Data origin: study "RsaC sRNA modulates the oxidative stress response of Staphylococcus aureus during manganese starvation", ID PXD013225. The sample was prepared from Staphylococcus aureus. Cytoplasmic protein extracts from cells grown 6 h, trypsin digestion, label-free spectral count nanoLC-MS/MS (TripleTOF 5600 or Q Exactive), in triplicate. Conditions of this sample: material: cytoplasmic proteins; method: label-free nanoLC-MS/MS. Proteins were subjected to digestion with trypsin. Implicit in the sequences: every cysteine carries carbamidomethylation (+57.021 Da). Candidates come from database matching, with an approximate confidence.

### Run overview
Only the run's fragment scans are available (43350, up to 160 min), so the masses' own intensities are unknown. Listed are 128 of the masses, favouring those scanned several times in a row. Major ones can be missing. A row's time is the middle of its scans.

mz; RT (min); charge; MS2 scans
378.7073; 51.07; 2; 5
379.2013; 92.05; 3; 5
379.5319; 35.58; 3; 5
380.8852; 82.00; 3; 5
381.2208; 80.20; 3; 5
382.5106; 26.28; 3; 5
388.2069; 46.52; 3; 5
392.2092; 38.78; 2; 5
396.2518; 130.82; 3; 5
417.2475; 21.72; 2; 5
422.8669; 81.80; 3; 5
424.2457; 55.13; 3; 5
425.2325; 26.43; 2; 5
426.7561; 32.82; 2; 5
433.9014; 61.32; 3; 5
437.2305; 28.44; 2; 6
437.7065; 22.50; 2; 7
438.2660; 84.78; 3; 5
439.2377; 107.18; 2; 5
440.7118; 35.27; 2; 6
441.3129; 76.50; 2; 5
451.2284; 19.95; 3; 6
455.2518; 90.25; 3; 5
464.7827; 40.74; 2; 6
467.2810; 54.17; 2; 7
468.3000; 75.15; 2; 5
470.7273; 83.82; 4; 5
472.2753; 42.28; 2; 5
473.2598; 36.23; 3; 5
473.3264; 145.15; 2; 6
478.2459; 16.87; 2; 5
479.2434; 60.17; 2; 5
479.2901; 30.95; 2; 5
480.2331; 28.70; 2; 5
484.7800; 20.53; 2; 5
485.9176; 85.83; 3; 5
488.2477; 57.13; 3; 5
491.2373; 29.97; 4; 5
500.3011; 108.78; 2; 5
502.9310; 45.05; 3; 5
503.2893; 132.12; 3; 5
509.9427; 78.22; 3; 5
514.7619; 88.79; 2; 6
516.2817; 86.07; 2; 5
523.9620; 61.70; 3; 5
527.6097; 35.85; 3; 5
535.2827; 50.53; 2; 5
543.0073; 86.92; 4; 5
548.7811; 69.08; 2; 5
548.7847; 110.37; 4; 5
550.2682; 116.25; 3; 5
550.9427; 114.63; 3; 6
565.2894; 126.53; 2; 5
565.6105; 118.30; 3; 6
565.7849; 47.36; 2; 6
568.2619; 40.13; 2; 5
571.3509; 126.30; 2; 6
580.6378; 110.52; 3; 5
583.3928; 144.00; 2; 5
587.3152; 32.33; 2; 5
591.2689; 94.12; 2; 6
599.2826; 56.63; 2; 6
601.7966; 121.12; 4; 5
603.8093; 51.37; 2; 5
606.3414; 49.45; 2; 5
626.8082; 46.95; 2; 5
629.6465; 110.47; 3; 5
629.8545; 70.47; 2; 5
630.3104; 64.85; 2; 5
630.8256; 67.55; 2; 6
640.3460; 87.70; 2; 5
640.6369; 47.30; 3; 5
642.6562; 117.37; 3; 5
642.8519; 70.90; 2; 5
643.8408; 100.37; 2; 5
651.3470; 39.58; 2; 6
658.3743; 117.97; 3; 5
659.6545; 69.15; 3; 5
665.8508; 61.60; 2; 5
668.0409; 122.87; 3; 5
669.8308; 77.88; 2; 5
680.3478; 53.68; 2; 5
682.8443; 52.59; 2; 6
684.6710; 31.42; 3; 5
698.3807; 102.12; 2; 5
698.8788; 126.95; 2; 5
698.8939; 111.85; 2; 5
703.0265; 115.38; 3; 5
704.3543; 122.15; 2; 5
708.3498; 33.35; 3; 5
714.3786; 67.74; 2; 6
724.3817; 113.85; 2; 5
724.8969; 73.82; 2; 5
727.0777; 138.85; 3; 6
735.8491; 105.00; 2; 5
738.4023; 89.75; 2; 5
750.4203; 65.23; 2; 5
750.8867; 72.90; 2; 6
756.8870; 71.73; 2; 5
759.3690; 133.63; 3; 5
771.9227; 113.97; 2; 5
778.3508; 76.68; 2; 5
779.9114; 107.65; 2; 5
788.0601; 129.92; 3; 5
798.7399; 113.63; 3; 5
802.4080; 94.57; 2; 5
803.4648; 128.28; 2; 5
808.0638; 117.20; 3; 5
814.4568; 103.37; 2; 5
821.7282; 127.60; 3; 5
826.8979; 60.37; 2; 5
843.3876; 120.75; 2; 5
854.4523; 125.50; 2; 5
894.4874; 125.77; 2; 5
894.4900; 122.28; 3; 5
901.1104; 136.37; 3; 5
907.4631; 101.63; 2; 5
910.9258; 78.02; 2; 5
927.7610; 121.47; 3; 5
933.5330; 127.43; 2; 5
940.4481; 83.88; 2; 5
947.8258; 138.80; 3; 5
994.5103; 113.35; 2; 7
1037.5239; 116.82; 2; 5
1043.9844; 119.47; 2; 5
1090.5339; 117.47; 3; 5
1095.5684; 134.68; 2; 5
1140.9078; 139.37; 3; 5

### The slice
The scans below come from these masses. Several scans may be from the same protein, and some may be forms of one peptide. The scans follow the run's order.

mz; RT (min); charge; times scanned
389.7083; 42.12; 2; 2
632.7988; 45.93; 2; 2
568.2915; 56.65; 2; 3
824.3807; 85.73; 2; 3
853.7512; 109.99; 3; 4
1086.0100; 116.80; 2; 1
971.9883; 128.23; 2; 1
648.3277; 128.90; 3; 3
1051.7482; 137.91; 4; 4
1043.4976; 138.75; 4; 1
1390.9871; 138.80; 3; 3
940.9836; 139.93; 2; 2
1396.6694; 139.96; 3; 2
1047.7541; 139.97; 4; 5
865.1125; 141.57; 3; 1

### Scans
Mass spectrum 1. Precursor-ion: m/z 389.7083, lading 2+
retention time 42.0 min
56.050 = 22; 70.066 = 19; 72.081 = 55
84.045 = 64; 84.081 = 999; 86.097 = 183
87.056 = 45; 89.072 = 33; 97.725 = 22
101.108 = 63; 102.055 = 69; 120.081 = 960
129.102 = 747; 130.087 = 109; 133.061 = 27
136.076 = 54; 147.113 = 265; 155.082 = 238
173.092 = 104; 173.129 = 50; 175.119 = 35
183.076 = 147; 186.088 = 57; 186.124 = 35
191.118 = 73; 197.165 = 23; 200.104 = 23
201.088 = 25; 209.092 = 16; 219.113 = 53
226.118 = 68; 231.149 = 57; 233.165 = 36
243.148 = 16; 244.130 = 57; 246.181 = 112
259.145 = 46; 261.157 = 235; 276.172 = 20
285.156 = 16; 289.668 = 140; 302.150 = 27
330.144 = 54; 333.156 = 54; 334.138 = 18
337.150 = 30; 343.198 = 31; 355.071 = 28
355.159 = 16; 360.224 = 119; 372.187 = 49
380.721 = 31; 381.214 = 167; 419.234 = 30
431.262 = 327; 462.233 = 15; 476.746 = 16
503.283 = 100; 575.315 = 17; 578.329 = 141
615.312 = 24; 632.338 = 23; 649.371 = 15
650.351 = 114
Interpretation: EAFANVK
Certainty: 0.99
Protein: UPF0342 protein SAV1845 (SAV1845, Q99T33)
Fragment annotation: 147.113 [y1], 246.181 [y2], 360.224 [y3], 431.262 [y4], 578.329 [y5], 289.668 [y5(2+)], 649.371 [y6], 201.088 [b2], 129.102 [y1-H2O], 130.087 [y1-NH3], 343.198 [y3-NH3], 632.338 [y6-NH3], 183.076 [b2-H2O], 330.144 [b3-H2O], 102.055 [a1], 173.092 [a2], 285.156 [internal ANV], 333.156 [internal FAN], 72.081 [immonium V], 84.045 [immonium E-H2O], 84.081 [immonium K-NH3], 87.056 [immonium N], 101.108 [immonium K], 120.081 [immonium F]

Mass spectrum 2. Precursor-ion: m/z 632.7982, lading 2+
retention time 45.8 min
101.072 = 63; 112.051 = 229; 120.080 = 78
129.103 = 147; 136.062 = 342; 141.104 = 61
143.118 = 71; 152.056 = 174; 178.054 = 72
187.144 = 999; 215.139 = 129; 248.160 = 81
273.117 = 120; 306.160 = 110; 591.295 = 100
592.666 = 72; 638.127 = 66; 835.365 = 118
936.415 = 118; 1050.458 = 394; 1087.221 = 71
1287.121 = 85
Interpretation: TLNTEDTDEVK
Certainty: 0.90
Protein: Heme oxygenase (staphylobilin-producing) 2 (isdI, Q99X56)
Fragment annotation: 591.295 [y5], 835.365 [y7], 936.415 [y8], 1050.458 [y9], 215.139 [b2], 129.103 [y1-H2O], 187.144 [a2]

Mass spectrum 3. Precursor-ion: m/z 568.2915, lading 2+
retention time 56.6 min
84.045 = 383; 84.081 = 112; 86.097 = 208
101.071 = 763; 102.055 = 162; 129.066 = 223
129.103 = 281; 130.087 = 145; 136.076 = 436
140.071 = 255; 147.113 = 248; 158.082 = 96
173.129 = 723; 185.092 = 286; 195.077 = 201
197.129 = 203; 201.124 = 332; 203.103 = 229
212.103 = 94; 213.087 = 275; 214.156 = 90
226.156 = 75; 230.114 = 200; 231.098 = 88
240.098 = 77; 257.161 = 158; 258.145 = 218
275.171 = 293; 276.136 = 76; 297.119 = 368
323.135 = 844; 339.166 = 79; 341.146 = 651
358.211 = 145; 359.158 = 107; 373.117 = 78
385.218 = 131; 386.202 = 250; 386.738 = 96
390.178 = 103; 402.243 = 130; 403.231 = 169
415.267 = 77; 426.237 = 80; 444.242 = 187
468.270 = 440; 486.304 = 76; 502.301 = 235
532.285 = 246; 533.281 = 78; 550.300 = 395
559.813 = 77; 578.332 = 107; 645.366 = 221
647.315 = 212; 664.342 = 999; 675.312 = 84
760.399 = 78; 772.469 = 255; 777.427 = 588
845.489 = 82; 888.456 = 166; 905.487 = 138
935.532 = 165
Interpretation: ETQINFQQK
Certainty: 0.99
Protein: UPF0342 protein SAV1845 (SAV1845, Q99T33)
Fragment annotation: 147.113 [y1], 275.171 [y2], 403.231 [y3], 550.300 [y4], 664.342 [y5], 777.427 [y6], 905.487 [y7], 231.098 [b2], 359.158 [b3], 129.103 [y1-H2O], 130.087 [y1-NH3], 257.161 [y2-H2O], 258.145 [y2-NH3], 385.218 [y3-H2O], 386.202 [y3-NH3], 532.285 [y4-H2O], 647.315 [y5-NH3], 760.399 [y6-NH3], 888.456 [y7-NH3], 213.087 [b2-H2O], 341.146 [b3-H2O], 102.055 [a1], 203.103 [a2], 390.178 [internal NFQ], 84.045 [immonium E-H2O], 84.081 [immonium K-NH3], 86.097 [immonium L/I], 101.071 [immonium Q]
Looks chimeric with: SLYGTKKPKN (2+), giving 201.124 [b2], 358.211 [y3], 486.304 [y4], 772.469 [y7], 935.532 [y8]

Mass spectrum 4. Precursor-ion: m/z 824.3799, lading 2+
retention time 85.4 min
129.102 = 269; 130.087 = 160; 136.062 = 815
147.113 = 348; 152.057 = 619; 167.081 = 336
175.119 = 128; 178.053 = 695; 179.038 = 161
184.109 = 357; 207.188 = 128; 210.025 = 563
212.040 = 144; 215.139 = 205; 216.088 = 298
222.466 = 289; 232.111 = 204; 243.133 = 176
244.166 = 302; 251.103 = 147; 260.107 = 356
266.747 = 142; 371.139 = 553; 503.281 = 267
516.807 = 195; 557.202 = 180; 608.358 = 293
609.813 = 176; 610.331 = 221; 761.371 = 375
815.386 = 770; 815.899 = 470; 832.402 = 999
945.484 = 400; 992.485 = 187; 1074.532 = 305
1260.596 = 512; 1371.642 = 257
Interpretation: QMQGEEIAEEDLQK
Certainty: 0.99
Protein: UPF0342 protein SAV1845 (SAV1845, Q99T33)
Fragment annotation: 147.113 [y1], 503.281 [y4], 761.371 [y6], 832.402 [y7], 945.484 [y8], 1074.532 [y9], 1260.596 [y11], 260.107 [b2], 129.102 [y1-H2O], 130.087 [y1-NH3], 1371.642 [y12-NH3], 371.139 [b3-NH3], 557.202 [b5-NH3], 232.111 [a2], 815.386 [precursor-H2O(2+)], 215.139 [internal EI-CO], 243.133 [internal EI]

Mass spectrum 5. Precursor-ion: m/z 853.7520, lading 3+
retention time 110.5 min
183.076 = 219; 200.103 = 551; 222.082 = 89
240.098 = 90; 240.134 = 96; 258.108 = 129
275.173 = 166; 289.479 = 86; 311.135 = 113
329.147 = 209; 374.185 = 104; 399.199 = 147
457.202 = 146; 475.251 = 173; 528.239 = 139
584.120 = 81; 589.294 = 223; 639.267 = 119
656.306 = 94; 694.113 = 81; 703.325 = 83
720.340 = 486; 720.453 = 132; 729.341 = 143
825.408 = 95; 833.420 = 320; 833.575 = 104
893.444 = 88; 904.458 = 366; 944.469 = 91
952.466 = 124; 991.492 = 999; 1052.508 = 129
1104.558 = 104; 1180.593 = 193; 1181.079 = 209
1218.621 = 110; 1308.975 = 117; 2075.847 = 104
Interpretation: AQEQAQAIEKDENISALMNAEQK
Certainty: 0.99
Protein: UPF0342 protein SAV1845 (SAV1845, Q99T33)
Fragment annotation: 275.173 [y2], 475.251 [y4], 589.294 [y5], 720.340 [y6], 833.420 [y7], 904.458 [y8], 991.492 [y9], 1104.558 [y10], 1218.621 [y11], 952.466 [y17(2+)], 1180.593 [y21(2+)], 200.103 [b2], 329.147 [b3], 457.202 [b4], 528.239 [b5], 656.306 [b6], 183.076 [b2-NH3], 311.135 [b3-H2O], 639.267 [b6-NH3], 240.098 [internal QE-H2O], 258.108 [internal QE], 399.199 [internal QAQA]

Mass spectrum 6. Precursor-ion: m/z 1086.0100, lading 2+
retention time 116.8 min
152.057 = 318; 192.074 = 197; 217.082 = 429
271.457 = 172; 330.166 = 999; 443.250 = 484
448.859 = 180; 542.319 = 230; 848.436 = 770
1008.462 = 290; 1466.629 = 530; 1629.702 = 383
Interpretation: SEIIVYTQNDCPPCTFVK
Certainty: 0.90
Protein: Glutaredoxin (nrdH, Q936D1)
Fragment annotation: 848.436 [y7], 1008.462 [y8], 1466.629 [y12], 1629.702 [y13], 217.082 [b2], 330.166 [b3], 443.250 [b4], 542.319 [b5]

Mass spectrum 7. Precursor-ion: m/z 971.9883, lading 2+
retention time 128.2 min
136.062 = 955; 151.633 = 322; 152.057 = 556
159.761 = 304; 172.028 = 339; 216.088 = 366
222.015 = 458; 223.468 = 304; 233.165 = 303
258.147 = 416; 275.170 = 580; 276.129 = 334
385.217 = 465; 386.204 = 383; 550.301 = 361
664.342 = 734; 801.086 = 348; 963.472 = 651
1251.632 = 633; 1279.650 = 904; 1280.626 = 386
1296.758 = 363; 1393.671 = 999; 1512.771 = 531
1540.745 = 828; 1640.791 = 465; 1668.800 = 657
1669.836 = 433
Compared with scan 3, the neutral mass is about 807.39 Da heavier. The peaks in common include scan 3's y2, y4 and y5.
Interpretation: LFDEFRETQINFQQK
Certainty: 0.90
Protein: UPF0342 protein SAV1845 (SAV1845, Q99T33)
Fragment annotation: 275.170 [y2], 550.301 [y4], 664.342 [y5], 1279.650 [b10], 1393.671 [b11], 1540.745 [b12], 1668.800 [b13], 258.147 [y2-NH3], 385.217 [y3-H2O], 386.204 [y3-NH3], 233.165 [a2], 1251.632 [a10], 963.472 [precursor-NH3(2+)]

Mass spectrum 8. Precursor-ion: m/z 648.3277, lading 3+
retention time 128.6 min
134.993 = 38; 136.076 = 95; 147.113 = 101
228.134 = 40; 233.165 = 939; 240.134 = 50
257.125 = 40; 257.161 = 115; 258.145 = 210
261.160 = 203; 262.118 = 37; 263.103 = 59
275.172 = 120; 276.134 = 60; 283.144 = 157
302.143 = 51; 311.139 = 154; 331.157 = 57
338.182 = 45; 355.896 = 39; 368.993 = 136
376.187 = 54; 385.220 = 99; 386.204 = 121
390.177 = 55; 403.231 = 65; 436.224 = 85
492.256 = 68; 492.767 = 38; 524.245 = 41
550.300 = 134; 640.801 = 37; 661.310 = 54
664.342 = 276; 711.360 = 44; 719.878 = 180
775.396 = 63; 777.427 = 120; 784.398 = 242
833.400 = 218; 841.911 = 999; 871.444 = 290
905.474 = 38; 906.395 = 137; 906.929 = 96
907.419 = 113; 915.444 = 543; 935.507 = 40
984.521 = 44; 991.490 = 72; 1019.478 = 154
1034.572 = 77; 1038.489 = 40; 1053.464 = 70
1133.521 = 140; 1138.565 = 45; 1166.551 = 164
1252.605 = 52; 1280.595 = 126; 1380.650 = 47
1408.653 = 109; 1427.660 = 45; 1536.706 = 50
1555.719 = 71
Same neutral mass as scan 7, at another charge and at about the same time. Recurring here: that scan's y2, y4 and y5.
Interpretation: LFDEFRETQINFQQK
Certainty: 0.99
Protein: UPF0342 protein SAV1845 (SAV1845, Q99T33)
Fragment annotation: 147.113 [y1], 275.172 [y2], 403.231 [y3], 550.300 [y4], 664.342 [y5], 777.427 [y6], 719.878 [y11(2+)], 784.398 [y12(2+)], 841.911 [y13(2+)], 915.444 [y14(2+)], 261.160 [b2], 376.187 [b3], 1038.489 [b8], 1166.551 [b9], 257.161 [y2-H2O], 258.145 [y2-NH3], 385.220 [y3-H2O], 386.204 [y3-NH3], 711.360 [y11-NH3(2+)], 775.396 [y12-H2O(2+)], 833.400 [y13-NH3(2+)], 906.929 [y14-NH3(2+)], 233.165 [a2], 228.134 [internal IN], 257.125 [internal QQ], 262.118 [internal NF], 263.103 [internal FD], 276.134 [internal FQ], 390.177 [internal NFQ]

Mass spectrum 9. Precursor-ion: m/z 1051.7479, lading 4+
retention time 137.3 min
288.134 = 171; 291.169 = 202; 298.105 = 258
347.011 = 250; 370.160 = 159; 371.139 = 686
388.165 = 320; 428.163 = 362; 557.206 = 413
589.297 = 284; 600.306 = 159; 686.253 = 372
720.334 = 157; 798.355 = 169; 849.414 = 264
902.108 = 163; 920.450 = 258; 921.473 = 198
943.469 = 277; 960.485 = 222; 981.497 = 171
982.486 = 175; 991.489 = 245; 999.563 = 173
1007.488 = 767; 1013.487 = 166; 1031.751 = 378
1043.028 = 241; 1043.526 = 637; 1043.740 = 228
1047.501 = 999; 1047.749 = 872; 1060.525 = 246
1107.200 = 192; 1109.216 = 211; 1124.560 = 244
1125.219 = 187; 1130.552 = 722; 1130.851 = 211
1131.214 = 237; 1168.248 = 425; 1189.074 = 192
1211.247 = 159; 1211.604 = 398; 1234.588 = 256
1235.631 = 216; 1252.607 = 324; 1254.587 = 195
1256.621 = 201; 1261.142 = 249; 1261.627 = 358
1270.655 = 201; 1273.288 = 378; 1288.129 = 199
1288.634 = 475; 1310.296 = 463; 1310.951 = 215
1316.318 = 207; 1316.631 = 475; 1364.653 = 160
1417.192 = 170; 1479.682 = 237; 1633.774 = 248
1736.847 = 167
Interpretation: QMQGEEIAEEDLQKAQEQAQAIEKDENISALM(ox)NAEQK
Certainty: 0.90
Protein: UPF0342 protein SAV1845 (SAV1845, Q99T33)
Fragment annotation: 589.297 [y5], 849.414 [y7], 920.450 [y8], 1007.488 [y9], 1234.588 [y11], 960.485 [y17(2+)], 1252.607 [y22(2+)], 1288.129 [y23(2+)], 388.165 [b3], 370.160 [b3-H2O], 371.139 [b3-NH3], 428.163 [b4-NH3], 557.206 [b5-NH3], 686.253 [b6-NH3], 798.355 [b7-H2O], 1633.774 [b29-H2O(2+)], 1047.501 [precursor-NH3(4+)], 1047.749 [precursor-NH3(4+) 13C], 1288.634 [y23(2+) 13C]

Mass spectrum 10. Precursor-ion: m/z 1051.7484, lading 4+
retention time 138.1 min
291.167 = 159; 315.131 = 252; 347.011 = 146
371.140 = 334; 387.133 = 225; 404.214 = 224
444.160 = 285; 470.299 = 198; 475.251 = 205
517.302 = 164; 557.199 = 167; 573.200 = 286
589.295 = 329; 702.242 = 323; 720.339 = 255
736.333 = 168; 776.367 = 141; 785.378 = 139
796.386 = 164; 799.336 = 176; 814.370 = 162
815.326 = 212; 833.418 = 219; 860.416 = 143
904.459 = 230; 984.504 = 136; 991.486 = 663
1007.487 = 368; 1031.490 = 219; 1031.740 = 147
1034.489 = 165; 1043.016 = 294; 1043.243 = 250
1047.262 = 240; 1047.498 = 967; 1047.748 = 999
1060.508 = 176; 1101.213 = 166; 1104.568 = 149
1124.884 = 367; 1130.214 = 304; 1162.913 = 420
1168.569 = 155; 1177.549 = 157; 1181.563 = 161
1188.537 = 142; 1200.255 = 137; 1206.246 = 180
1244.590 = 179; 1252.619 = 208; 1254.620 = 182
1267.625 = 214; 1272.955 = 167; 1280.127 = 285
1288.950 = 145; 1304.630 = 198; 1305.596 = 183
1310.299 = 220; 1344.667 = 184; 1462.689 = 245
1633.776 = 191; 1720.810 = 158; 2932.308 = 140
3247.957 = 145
Against scan 5, this peptide measures about 1644.73 Da heavier. The peaks in common include scan 5's y4, y5, y6, y7, y8, y9 and y10.
Interpretation: QM(ox)QGEEIAEEDLQKAQEQAQAIEKDENISALMNAEQK
Certainty: 0.90
Protein: UPF0342 protein SAV1845 (SAV1845, Q99T33)
Fragment annotation: 404.214 [y3], 475.251 [y4], 589.295 [y5], 720.339 [y6], 833.418 [y7], 904.459 [y8], 991.486 [y9], 1104.568 [y10], 1462.689 [y13], 860.416 [y15(2+)], 1244.590 [y22(2+)], 1280.127 [y23(2+)], 1101.213 [y29(3+)], 1124.884 [y30(3+)], 1267.625 [y34(3+)], 1310.299 [y35(3+)], 1007.487 [y18-H2O(2+)], 1043.016 [y19-H2O(2+)], 387.133 [b3-NH3], 444.160 [b4-NH3], 573.200 [b5-NH3], 702.242 [b6-NH3], 815.326 [b7-NH3], 814.370 [b14-H2O(2+)], 1177.549 [b21-H2O(2+)], 1047.262 [precursor-H2O(4+)], 1047.498 [precursor-NH3(4+)], 315.131 [internal QGE], 1047.748 [precursor-NH3(4+) 13C]

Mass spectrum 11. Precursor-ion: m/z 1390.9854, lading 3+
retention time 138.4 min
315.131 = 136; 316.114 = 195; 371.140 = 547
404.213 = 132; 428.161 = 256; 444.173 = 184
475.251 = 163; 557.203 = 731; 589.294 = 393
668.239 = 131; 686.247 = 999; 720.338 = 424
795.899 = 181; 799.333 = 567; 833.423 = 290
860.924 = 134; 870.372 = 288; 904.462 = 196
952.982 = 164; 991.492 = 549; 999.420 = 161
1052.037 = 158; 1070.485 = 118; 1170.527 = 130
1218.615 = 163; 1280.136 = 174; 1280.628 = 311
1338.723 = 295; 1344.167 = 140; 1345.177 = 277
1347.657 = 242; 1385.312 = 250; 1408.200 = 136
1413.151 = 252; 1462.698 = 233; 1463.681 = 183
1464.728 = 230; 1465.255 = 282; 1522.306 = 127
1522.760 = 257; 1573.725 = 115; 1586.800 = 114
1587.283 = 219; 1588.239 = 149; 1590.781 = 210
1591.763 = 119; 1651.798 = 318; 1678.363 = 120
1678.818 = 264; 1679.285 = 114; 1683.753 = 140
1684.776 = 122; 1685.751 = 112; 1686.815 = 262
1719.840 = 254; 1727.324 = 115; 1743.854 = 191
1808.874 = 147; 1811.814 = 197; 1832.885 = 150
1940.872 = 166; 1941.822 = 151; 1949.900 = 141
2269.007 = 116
Against scan 10, the neutral mass is about 33.03 Da lighter. Shared peaks include that scan's y4, y5, y6, y7, y8, y9, y13 and y23(2+).
Interpretation: (pyro)-QMQGEEIAEEDLQKAQEQAQAIEKDENISALMNAEQK
Certainty: 0.99
Protein: UPF0342 protein SAV1845 (SAV1845, Q99T33)
Fragment annotation: 404.213 [y3], 475.251 [y4], 589.294 [y5], 720.338 [y6], 833.423 [y7], 904.462 [y8], 991.492 [y9], 1218.615 [y11], 1347.657 [y12], 1462.698 [y13], 1590.781 [y14], 795.899 [y14(2+)], 1719.840 [y15], 1832.885 [y16], 1052.037 [y19(2+)], 1280.136 [y23(2+)], 1344.167 [y24(2+)], 1408.200 [y25(2+)], 1464.728 [y26(2+)], 1586.800 [y28(2+)], 1686.815 [y30(2+)], 371.140 [b3], 428.161 [b4], 557.203 [b5], 686.247 [b6], 799.333 [b7], 870.372 [b8], 999.420 [b9], 1683.753 [b15], 1811.814 [b16], 1940.872 [b17], 1070.485 [b19(2+)], 668.239 [b6-H2O], 1385.312 [precursor-NH3(3+)], 315.131 [internal QGE], 316.114 [internal GEE], 444.173 [internal QGEE], 1280.628 [y23(2+) 13C]

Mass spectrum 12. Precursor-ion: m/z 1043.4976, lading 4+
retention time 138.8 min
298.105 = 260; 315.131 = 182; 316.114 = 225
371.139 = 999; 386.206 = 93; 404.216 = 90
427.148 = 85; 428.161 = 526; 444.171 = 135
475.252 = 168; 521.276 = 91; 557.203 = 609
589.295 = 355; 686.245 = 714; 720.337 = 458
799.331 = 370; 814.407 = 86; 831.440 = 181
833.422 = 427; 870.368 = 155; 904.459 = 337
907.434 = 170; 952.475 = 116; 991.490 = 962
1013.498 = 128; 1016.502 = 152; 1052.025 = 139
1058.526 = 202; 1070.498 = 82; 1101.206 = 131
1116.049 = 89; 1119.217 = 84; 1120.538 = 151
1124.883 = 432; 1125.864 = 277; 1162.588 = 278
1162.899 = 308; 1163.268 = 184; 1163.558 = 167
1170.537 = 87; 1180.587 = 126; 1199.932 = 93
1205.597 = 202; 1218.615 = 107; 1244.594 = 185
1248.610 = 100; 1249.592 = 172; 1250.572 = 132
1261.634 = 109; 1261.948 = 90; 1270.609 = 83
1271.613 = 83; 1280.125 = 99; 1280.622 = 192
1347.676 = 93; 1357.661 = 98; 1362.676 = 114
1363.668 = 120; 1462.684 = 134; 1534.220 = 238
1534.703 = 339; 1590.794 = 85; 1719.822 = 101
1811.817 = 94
The same neutral mass as scan 11, in a different charge state and at about the same time. Recurring here: that scan's y9, y11, y12, y13, y14, y15, y19(2+) and y23(2+).
Interpretation: (pyro)-QMQGEEIAEEDLQKAQEQAQAIEKDENISALMNAEQK
Certainty: 0.90
Protein: UPF0342 protein SAV1845 (SAV1845, Q99T33)
Fragment annotation: 404.216 [y3], 475.252 [y4], 589.295 [y5], 720.337 [y6], 833.422 [y7], 904.459 [y8], 991.490 [y9], 1218.615 [y11], 1347.676 [y12], 1462.684 [y13], 1590.794 [y14], 1719.822 [y15], 952.475 [y17(2+)], 1016.502 [y18(2+)], 1052.025 [y19(2+)], 1116.049 [y20(2+)], 1180.587 [y21(2+)], 1244.594 [y22(2+)], 1280.125 [y23(2+)], 1101.206 [y29(3+)], 1124.883 [y30(3+)], 1162.588 [y31(3+)], 1205.597 [y32(3+)], 1248.610 [y33(3+)], 371.139 [b3], 428.161 [b4], 557.203 [b5], 686.245 [b6], 799.331 [b7], 870.368 [b8], 1811.817 [b16], 386.206 [y3-H2O], 1271.613 [y23-NH3(2+)], 298.105 [internal GEE-H2O], 315.131 [internal QGE], 316.114 [internal GEE], 444.171 [internal QGEE], 1280.622 [y23(2+) 13C]

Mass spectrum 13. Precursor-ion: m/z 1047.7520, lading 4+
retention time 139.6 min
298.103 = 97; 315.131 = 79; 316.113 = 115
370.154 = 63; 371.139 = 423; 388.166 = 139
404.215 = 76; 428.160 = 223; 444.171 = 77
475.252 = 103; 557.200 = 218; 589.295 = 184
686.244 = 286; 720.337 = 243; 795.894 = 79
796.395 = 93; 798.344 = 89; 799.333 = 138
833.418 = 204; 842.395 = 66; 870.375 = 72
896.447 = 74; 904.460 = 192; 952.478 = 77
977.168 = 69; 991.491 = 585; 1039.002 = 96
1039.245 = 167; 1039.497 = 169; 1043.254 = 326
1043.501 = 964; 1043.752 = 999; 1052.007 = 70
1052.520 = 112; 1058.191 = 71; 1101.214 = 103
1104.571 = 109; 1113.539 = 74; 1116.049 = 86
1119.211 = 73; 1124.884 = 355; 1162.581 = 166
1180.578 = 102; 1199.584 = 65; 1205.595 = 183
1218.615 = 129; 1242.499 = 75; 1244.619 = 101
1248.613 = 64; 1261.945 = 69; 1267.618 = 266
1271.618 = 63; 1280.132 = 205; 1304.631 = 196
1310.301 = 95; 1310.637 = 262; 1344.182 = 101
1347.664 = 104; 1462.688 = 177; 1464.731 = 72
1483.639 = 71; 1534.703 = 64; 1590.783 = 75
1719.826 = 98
Relative to scan 9, this peptide measures about 15.98 Da lighter. Shared peaks include scan 9's b3 and y5. Moved by the same mass, divided by the ion's charge: that scan's y7 to 833.418, y8 to 904.460, y9 to 991.491, y11 to 1218.615, y17(2+) to 952.478.
Interpretation: QMQGEEIAEEDLQKAQEQAQAIEKDENISALMNAEQK
Certainty: 0.99
Protein: UPF0342 protein SAV1845 (SAV1845, Q99T33)
Fragment annotation: 404.215 [y3], 475.252 [y4], 589.295 [y5], 720.337 [y6], 833.418 [y7], 904.460 [y8], 991.491 [y9], 1104.571 [y10], 1218.615 [y11], 1347.664 [y12], 1462.688 [y13], 1590.783 [y14], 795.894 [y14(2+)], 1719.826 [y15], 952.478 [y17(2+)], 1116.049 [y20(2+)], 1180.578 [y21(2+)], 1244.619 [y22(2+)], 1280.132 [y23(2+)], 1344.182 [y24(2+)], 896.447 [y24(3+)], 1464.731 [y26(2+)], 1058.191 [y28(3+)], 1101.214 [y29(3+)], 1124.884 [y30(3+)], 1162.581 [y31(3+)], 1205.595 [y32(3+)], 1248.613 [y33(3+)], 1267.618 [y34(3+)], 1310.301 [y35(3+)], 388.166 [b3], 1271.618 [y23-NH3(2+)], 370.154 [b3-H2O], 371.139 [b3-NH3], 428.160 [b4-NH3], 557.200 [b5-NH3], 686.244 [b6-NH3], 798.344 [b7-H2O], 799.333 [b7-NH3], 870.375 [b8-NH3], 1242.499 [b11-H2O], 1483.639 [b13-H2O], 1043.254 [precursor-H2O(4+)], 1043.501 [precursor-NH3(4+)], 298.103 [internal GEE-H2O], 315.131 [internal QGE], 316.113 [internal GEE], 444.171 [internal QGEE], 796.395 [y14(2+) 13C], 1043.752 [precursor-NH3(4+) 13C], 1310.637 [y35(3+) 13C]

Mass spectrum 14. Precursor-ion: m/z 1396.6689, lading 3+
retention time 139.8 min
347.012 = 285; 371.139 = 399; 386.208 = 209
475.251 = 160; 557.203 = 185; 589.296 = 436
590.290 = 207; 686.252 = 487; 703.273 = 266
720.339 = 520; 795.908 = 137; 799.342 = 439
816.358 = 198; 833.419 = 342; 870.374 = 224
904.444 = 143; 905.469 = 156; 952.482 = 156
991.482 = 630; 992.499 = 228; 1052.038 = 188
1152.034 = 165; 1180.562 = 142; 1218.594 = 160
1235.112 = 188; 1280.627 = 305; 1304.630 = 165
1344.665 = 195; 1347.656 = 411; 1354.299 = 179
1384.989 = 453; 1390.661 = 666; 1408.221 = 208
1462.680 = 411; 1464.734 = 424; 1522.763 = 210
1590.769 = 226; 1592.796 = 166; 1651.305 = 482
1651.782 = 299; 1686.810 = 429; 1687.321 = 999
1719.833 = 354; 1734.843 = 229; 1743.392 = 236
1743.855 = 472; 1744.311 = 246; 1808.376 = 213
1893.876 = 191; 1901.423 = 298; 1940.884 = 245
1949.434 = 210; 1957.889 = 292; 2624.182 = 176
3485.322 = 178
The same neutral mass as scan 13, in a different charge state and at about the same time. Recurring here: that scan's y12, y13, y14, y14(2+), y15, y17(2+), y21(2+) and y26(2+).
Interpretation: QMQGEEIAEEDLQKAQEQAQAIEKDENISALMNAEQK
Certainty: 0.99
Protein: UPF0342 protein SAV1845 (SAV1845, Q99T33)
Fragment annotation: 475.251 [y4], 589.296 [y5], 720.339 [y6], 833.419 [y7], 904.444 [y8], 991.482 [y9], 1218.594 [y11], 1347.656 [y12], 1462.680 [y13], 1590.769 [y14], 795.908 [y14(2+)], 1719.833 [y15], 952.482 [y17(2+)], 1052.038 [y19(2+)], 1180.562 [y21(2+)], 1408.221 [y25(2+)], 1464.734 [y26(2+)], 1651.305 [y29(2+)], 1686.810 [y30(2+)], 703.273 [b6], 816.358 [b7], 1957.889 [b17], 1734.843 [b31(2+)], 386.208 [y3-H2O], 371.139 [b3-NH3], 557.203 [b5-NH3], 686.252 [b6-NH3], 799.342 [b7-NH3], 870.374 [b8-NH3], 1940.884 [b17-NH3], 1390.661 [precursor-H2O(3+)], 1687.321 [y30(2+) 13C]

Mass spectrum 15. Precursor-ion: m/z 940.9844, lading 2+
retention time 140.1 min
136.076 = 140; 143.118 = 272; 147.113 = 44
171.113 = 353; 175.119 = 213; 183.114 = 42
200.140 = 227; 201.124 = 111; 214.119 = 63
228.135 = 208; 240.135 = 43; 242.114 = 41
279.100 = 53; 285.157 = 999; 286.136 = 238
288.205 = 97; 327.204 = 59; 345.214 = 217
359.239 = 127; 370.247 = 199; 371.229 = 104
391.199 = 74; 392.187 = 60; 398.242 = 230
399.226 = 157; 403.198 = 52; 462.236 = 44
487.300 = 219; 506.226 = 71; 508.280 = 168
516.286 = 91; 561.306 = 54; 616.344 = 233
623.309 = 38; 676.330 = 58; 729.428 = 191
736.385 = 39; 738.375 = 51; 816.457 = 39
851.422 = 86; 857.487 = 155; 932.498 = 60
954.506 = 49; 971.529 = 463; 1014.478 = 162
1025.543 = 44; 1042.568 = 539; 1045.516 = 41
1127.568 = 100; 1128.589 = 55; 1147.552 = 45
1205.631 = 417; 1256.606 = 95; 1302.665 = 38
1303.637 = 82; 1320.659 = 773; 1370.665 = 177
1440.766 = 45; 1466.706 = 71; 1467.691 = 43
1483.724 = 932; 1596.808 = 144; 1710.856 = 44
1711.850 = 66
Interpretation: AVNLYDYANQLEQALR
Certainty: 0.90
Protein: UPF0342 protein SAV1845 (SAV1845, Q99T33)
Fragment annotation: 175.119 [y1], 288.205 [y2], 359.239 [y3], 487.300 [y4], 616.344 [y5], 729.428 [y6], 857.487 [y7], 971.529 [y8], 1042.568 [y9], 1205.631 [y10], 1320.659 [y11], 1483.724 [y12], 1596.808 [y13], 1710.856 [y14], 171.113 [b2], 285.157 [b3], 398.242 [b4], 561.306 [b5], 676.330 [b6], 954.506 [y8-NH3], 1025.543 [y9-NH3], 1303.637 [y11-NH3], 1466.706 [y12-NH3], 143.118 [a2], 370.247 [a4], 200.140 [internal NL-CO], 214.119 [internal VN], 228.135 [internal NL], 279.100 [internal YD], 327.204 [internal VNL], 391.199 [internal NLY], 506.226 [internal NLYD], 136.076 [immonium Y], 1711.850 [y14 13C]

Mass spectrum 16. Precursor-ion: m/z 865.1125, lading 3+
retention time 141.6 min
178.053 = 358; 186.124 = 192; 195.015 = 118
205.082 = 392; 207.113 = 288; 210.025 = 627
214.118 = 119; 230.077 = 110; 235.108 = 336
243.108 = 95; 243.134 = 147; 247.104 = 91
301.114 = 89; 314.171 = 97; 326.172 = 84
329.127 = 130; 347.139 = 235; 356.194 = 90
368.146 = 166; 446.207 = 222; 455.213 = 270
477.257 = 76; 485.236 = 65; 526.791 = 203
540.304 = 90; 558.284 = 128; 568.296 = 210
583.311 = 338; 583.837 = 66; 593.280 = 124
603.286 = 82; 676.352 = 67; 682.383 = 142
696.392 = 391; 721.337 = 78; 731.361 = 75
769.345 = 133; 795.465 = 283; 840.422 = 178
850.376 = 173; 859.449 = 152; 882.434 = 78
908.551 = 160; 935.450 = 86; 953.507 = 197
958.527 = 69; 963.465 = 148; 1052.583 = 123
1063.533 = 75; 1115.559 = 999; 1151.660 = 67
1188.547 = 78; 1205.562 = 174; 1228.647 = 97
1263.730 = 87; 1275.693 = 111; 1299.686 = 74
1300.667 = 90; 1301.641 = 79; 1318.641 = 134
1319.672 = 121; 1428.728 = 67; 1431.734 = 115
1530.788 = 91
Interpretation: MSQVFQEINQIIVKPLDEIYAD
Certainty: 0.99
Protein: UPF0342 protein SAV1845 (SAV1845, Q99T33)
Fragment annotation: 205.082 [y2], 368.146 [y3], 935.450 [y8], 1063.533 [y9], 1275.693 [y11], 347.139 [b3], 446.207 [b4], 593.280 [b5], 721.337 [b6], 850.376 [b7], 963.465 [b8], 1205.562 [b10], 1318.641 [b11], 1431.734 [b12], 1530.788 [b13], 329.127 [b3-H2O], 1188.547 [b10-NH3], 859.449 [precursor-NH3(3+)], 326.172 [internal PLD], 356.194 [internal INQ], 455.213 [internal PLDE], 485.236 [internal QEIN], 568.296 [internal PLDEI], 731.361 [internal PLDEIY]

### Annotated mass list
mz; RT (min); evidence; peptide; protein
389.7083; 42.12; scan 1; EAFANVK; SAV1845
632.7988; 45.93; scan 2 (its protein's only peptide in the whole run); TLNTEDTDEVK; isdI (rests on one peptide)
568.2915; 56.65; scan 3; ETQINFQQK; SAV1845
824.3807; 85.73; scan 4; QMQGEEIAEEDLQK; SAV1845
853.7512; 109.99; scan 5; AQEQAQAIEKDENISALMNAEQK; SAV1845
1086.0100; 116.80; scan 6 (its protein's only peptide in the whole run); SEIIVYTQNDCPPCTFVK; nrdH (rests on one peptide)
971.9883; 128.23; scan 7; LFDEFRETQINFQQK; SAV1845
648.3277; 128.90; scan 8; LFDEFRETQINFQQK; SAV1845
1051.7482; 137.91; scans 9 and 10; QM(ox)QGEEIAEEDLQKAQEQAQAIEKDENISALMNAEQK; SAV1845
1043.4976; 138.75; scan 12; (pyro)-QMQGEEIAEEDLQKAQEQAQAIEKDENISALMNAEQK; SAV1845
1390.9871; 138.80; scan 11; (pyro)-QMQGEEIAEEDLQKAQEQAQAIEKDENISALMNAEQK; SAV1845
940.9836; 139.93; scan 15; AVNLYDYANQLEQALR; SAV1845
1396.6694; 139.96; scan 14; QMQGEEIAEEDLQKAQEQAQAIEKDENISALMNAEQK; SAV1845
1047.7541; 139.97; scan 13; QMQGEEIAEEDLQKAQEQAQAIEKDENISALMNAEQK; SAV1845
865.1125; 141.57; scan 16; MSQVFQEINQIIVKPLDEIYAD; SAV1845

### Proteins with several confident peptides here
- Scans 1, 3, 4, 5, 7, 8, 9, 10, 11, 12, 13, 14, 15 and 16: 8 peptides of UPF0342 protein SAV1845 (SAV1845, Q99T33). These scans cover residues 2-17, 27-33 and 41-114 of its 114 residues.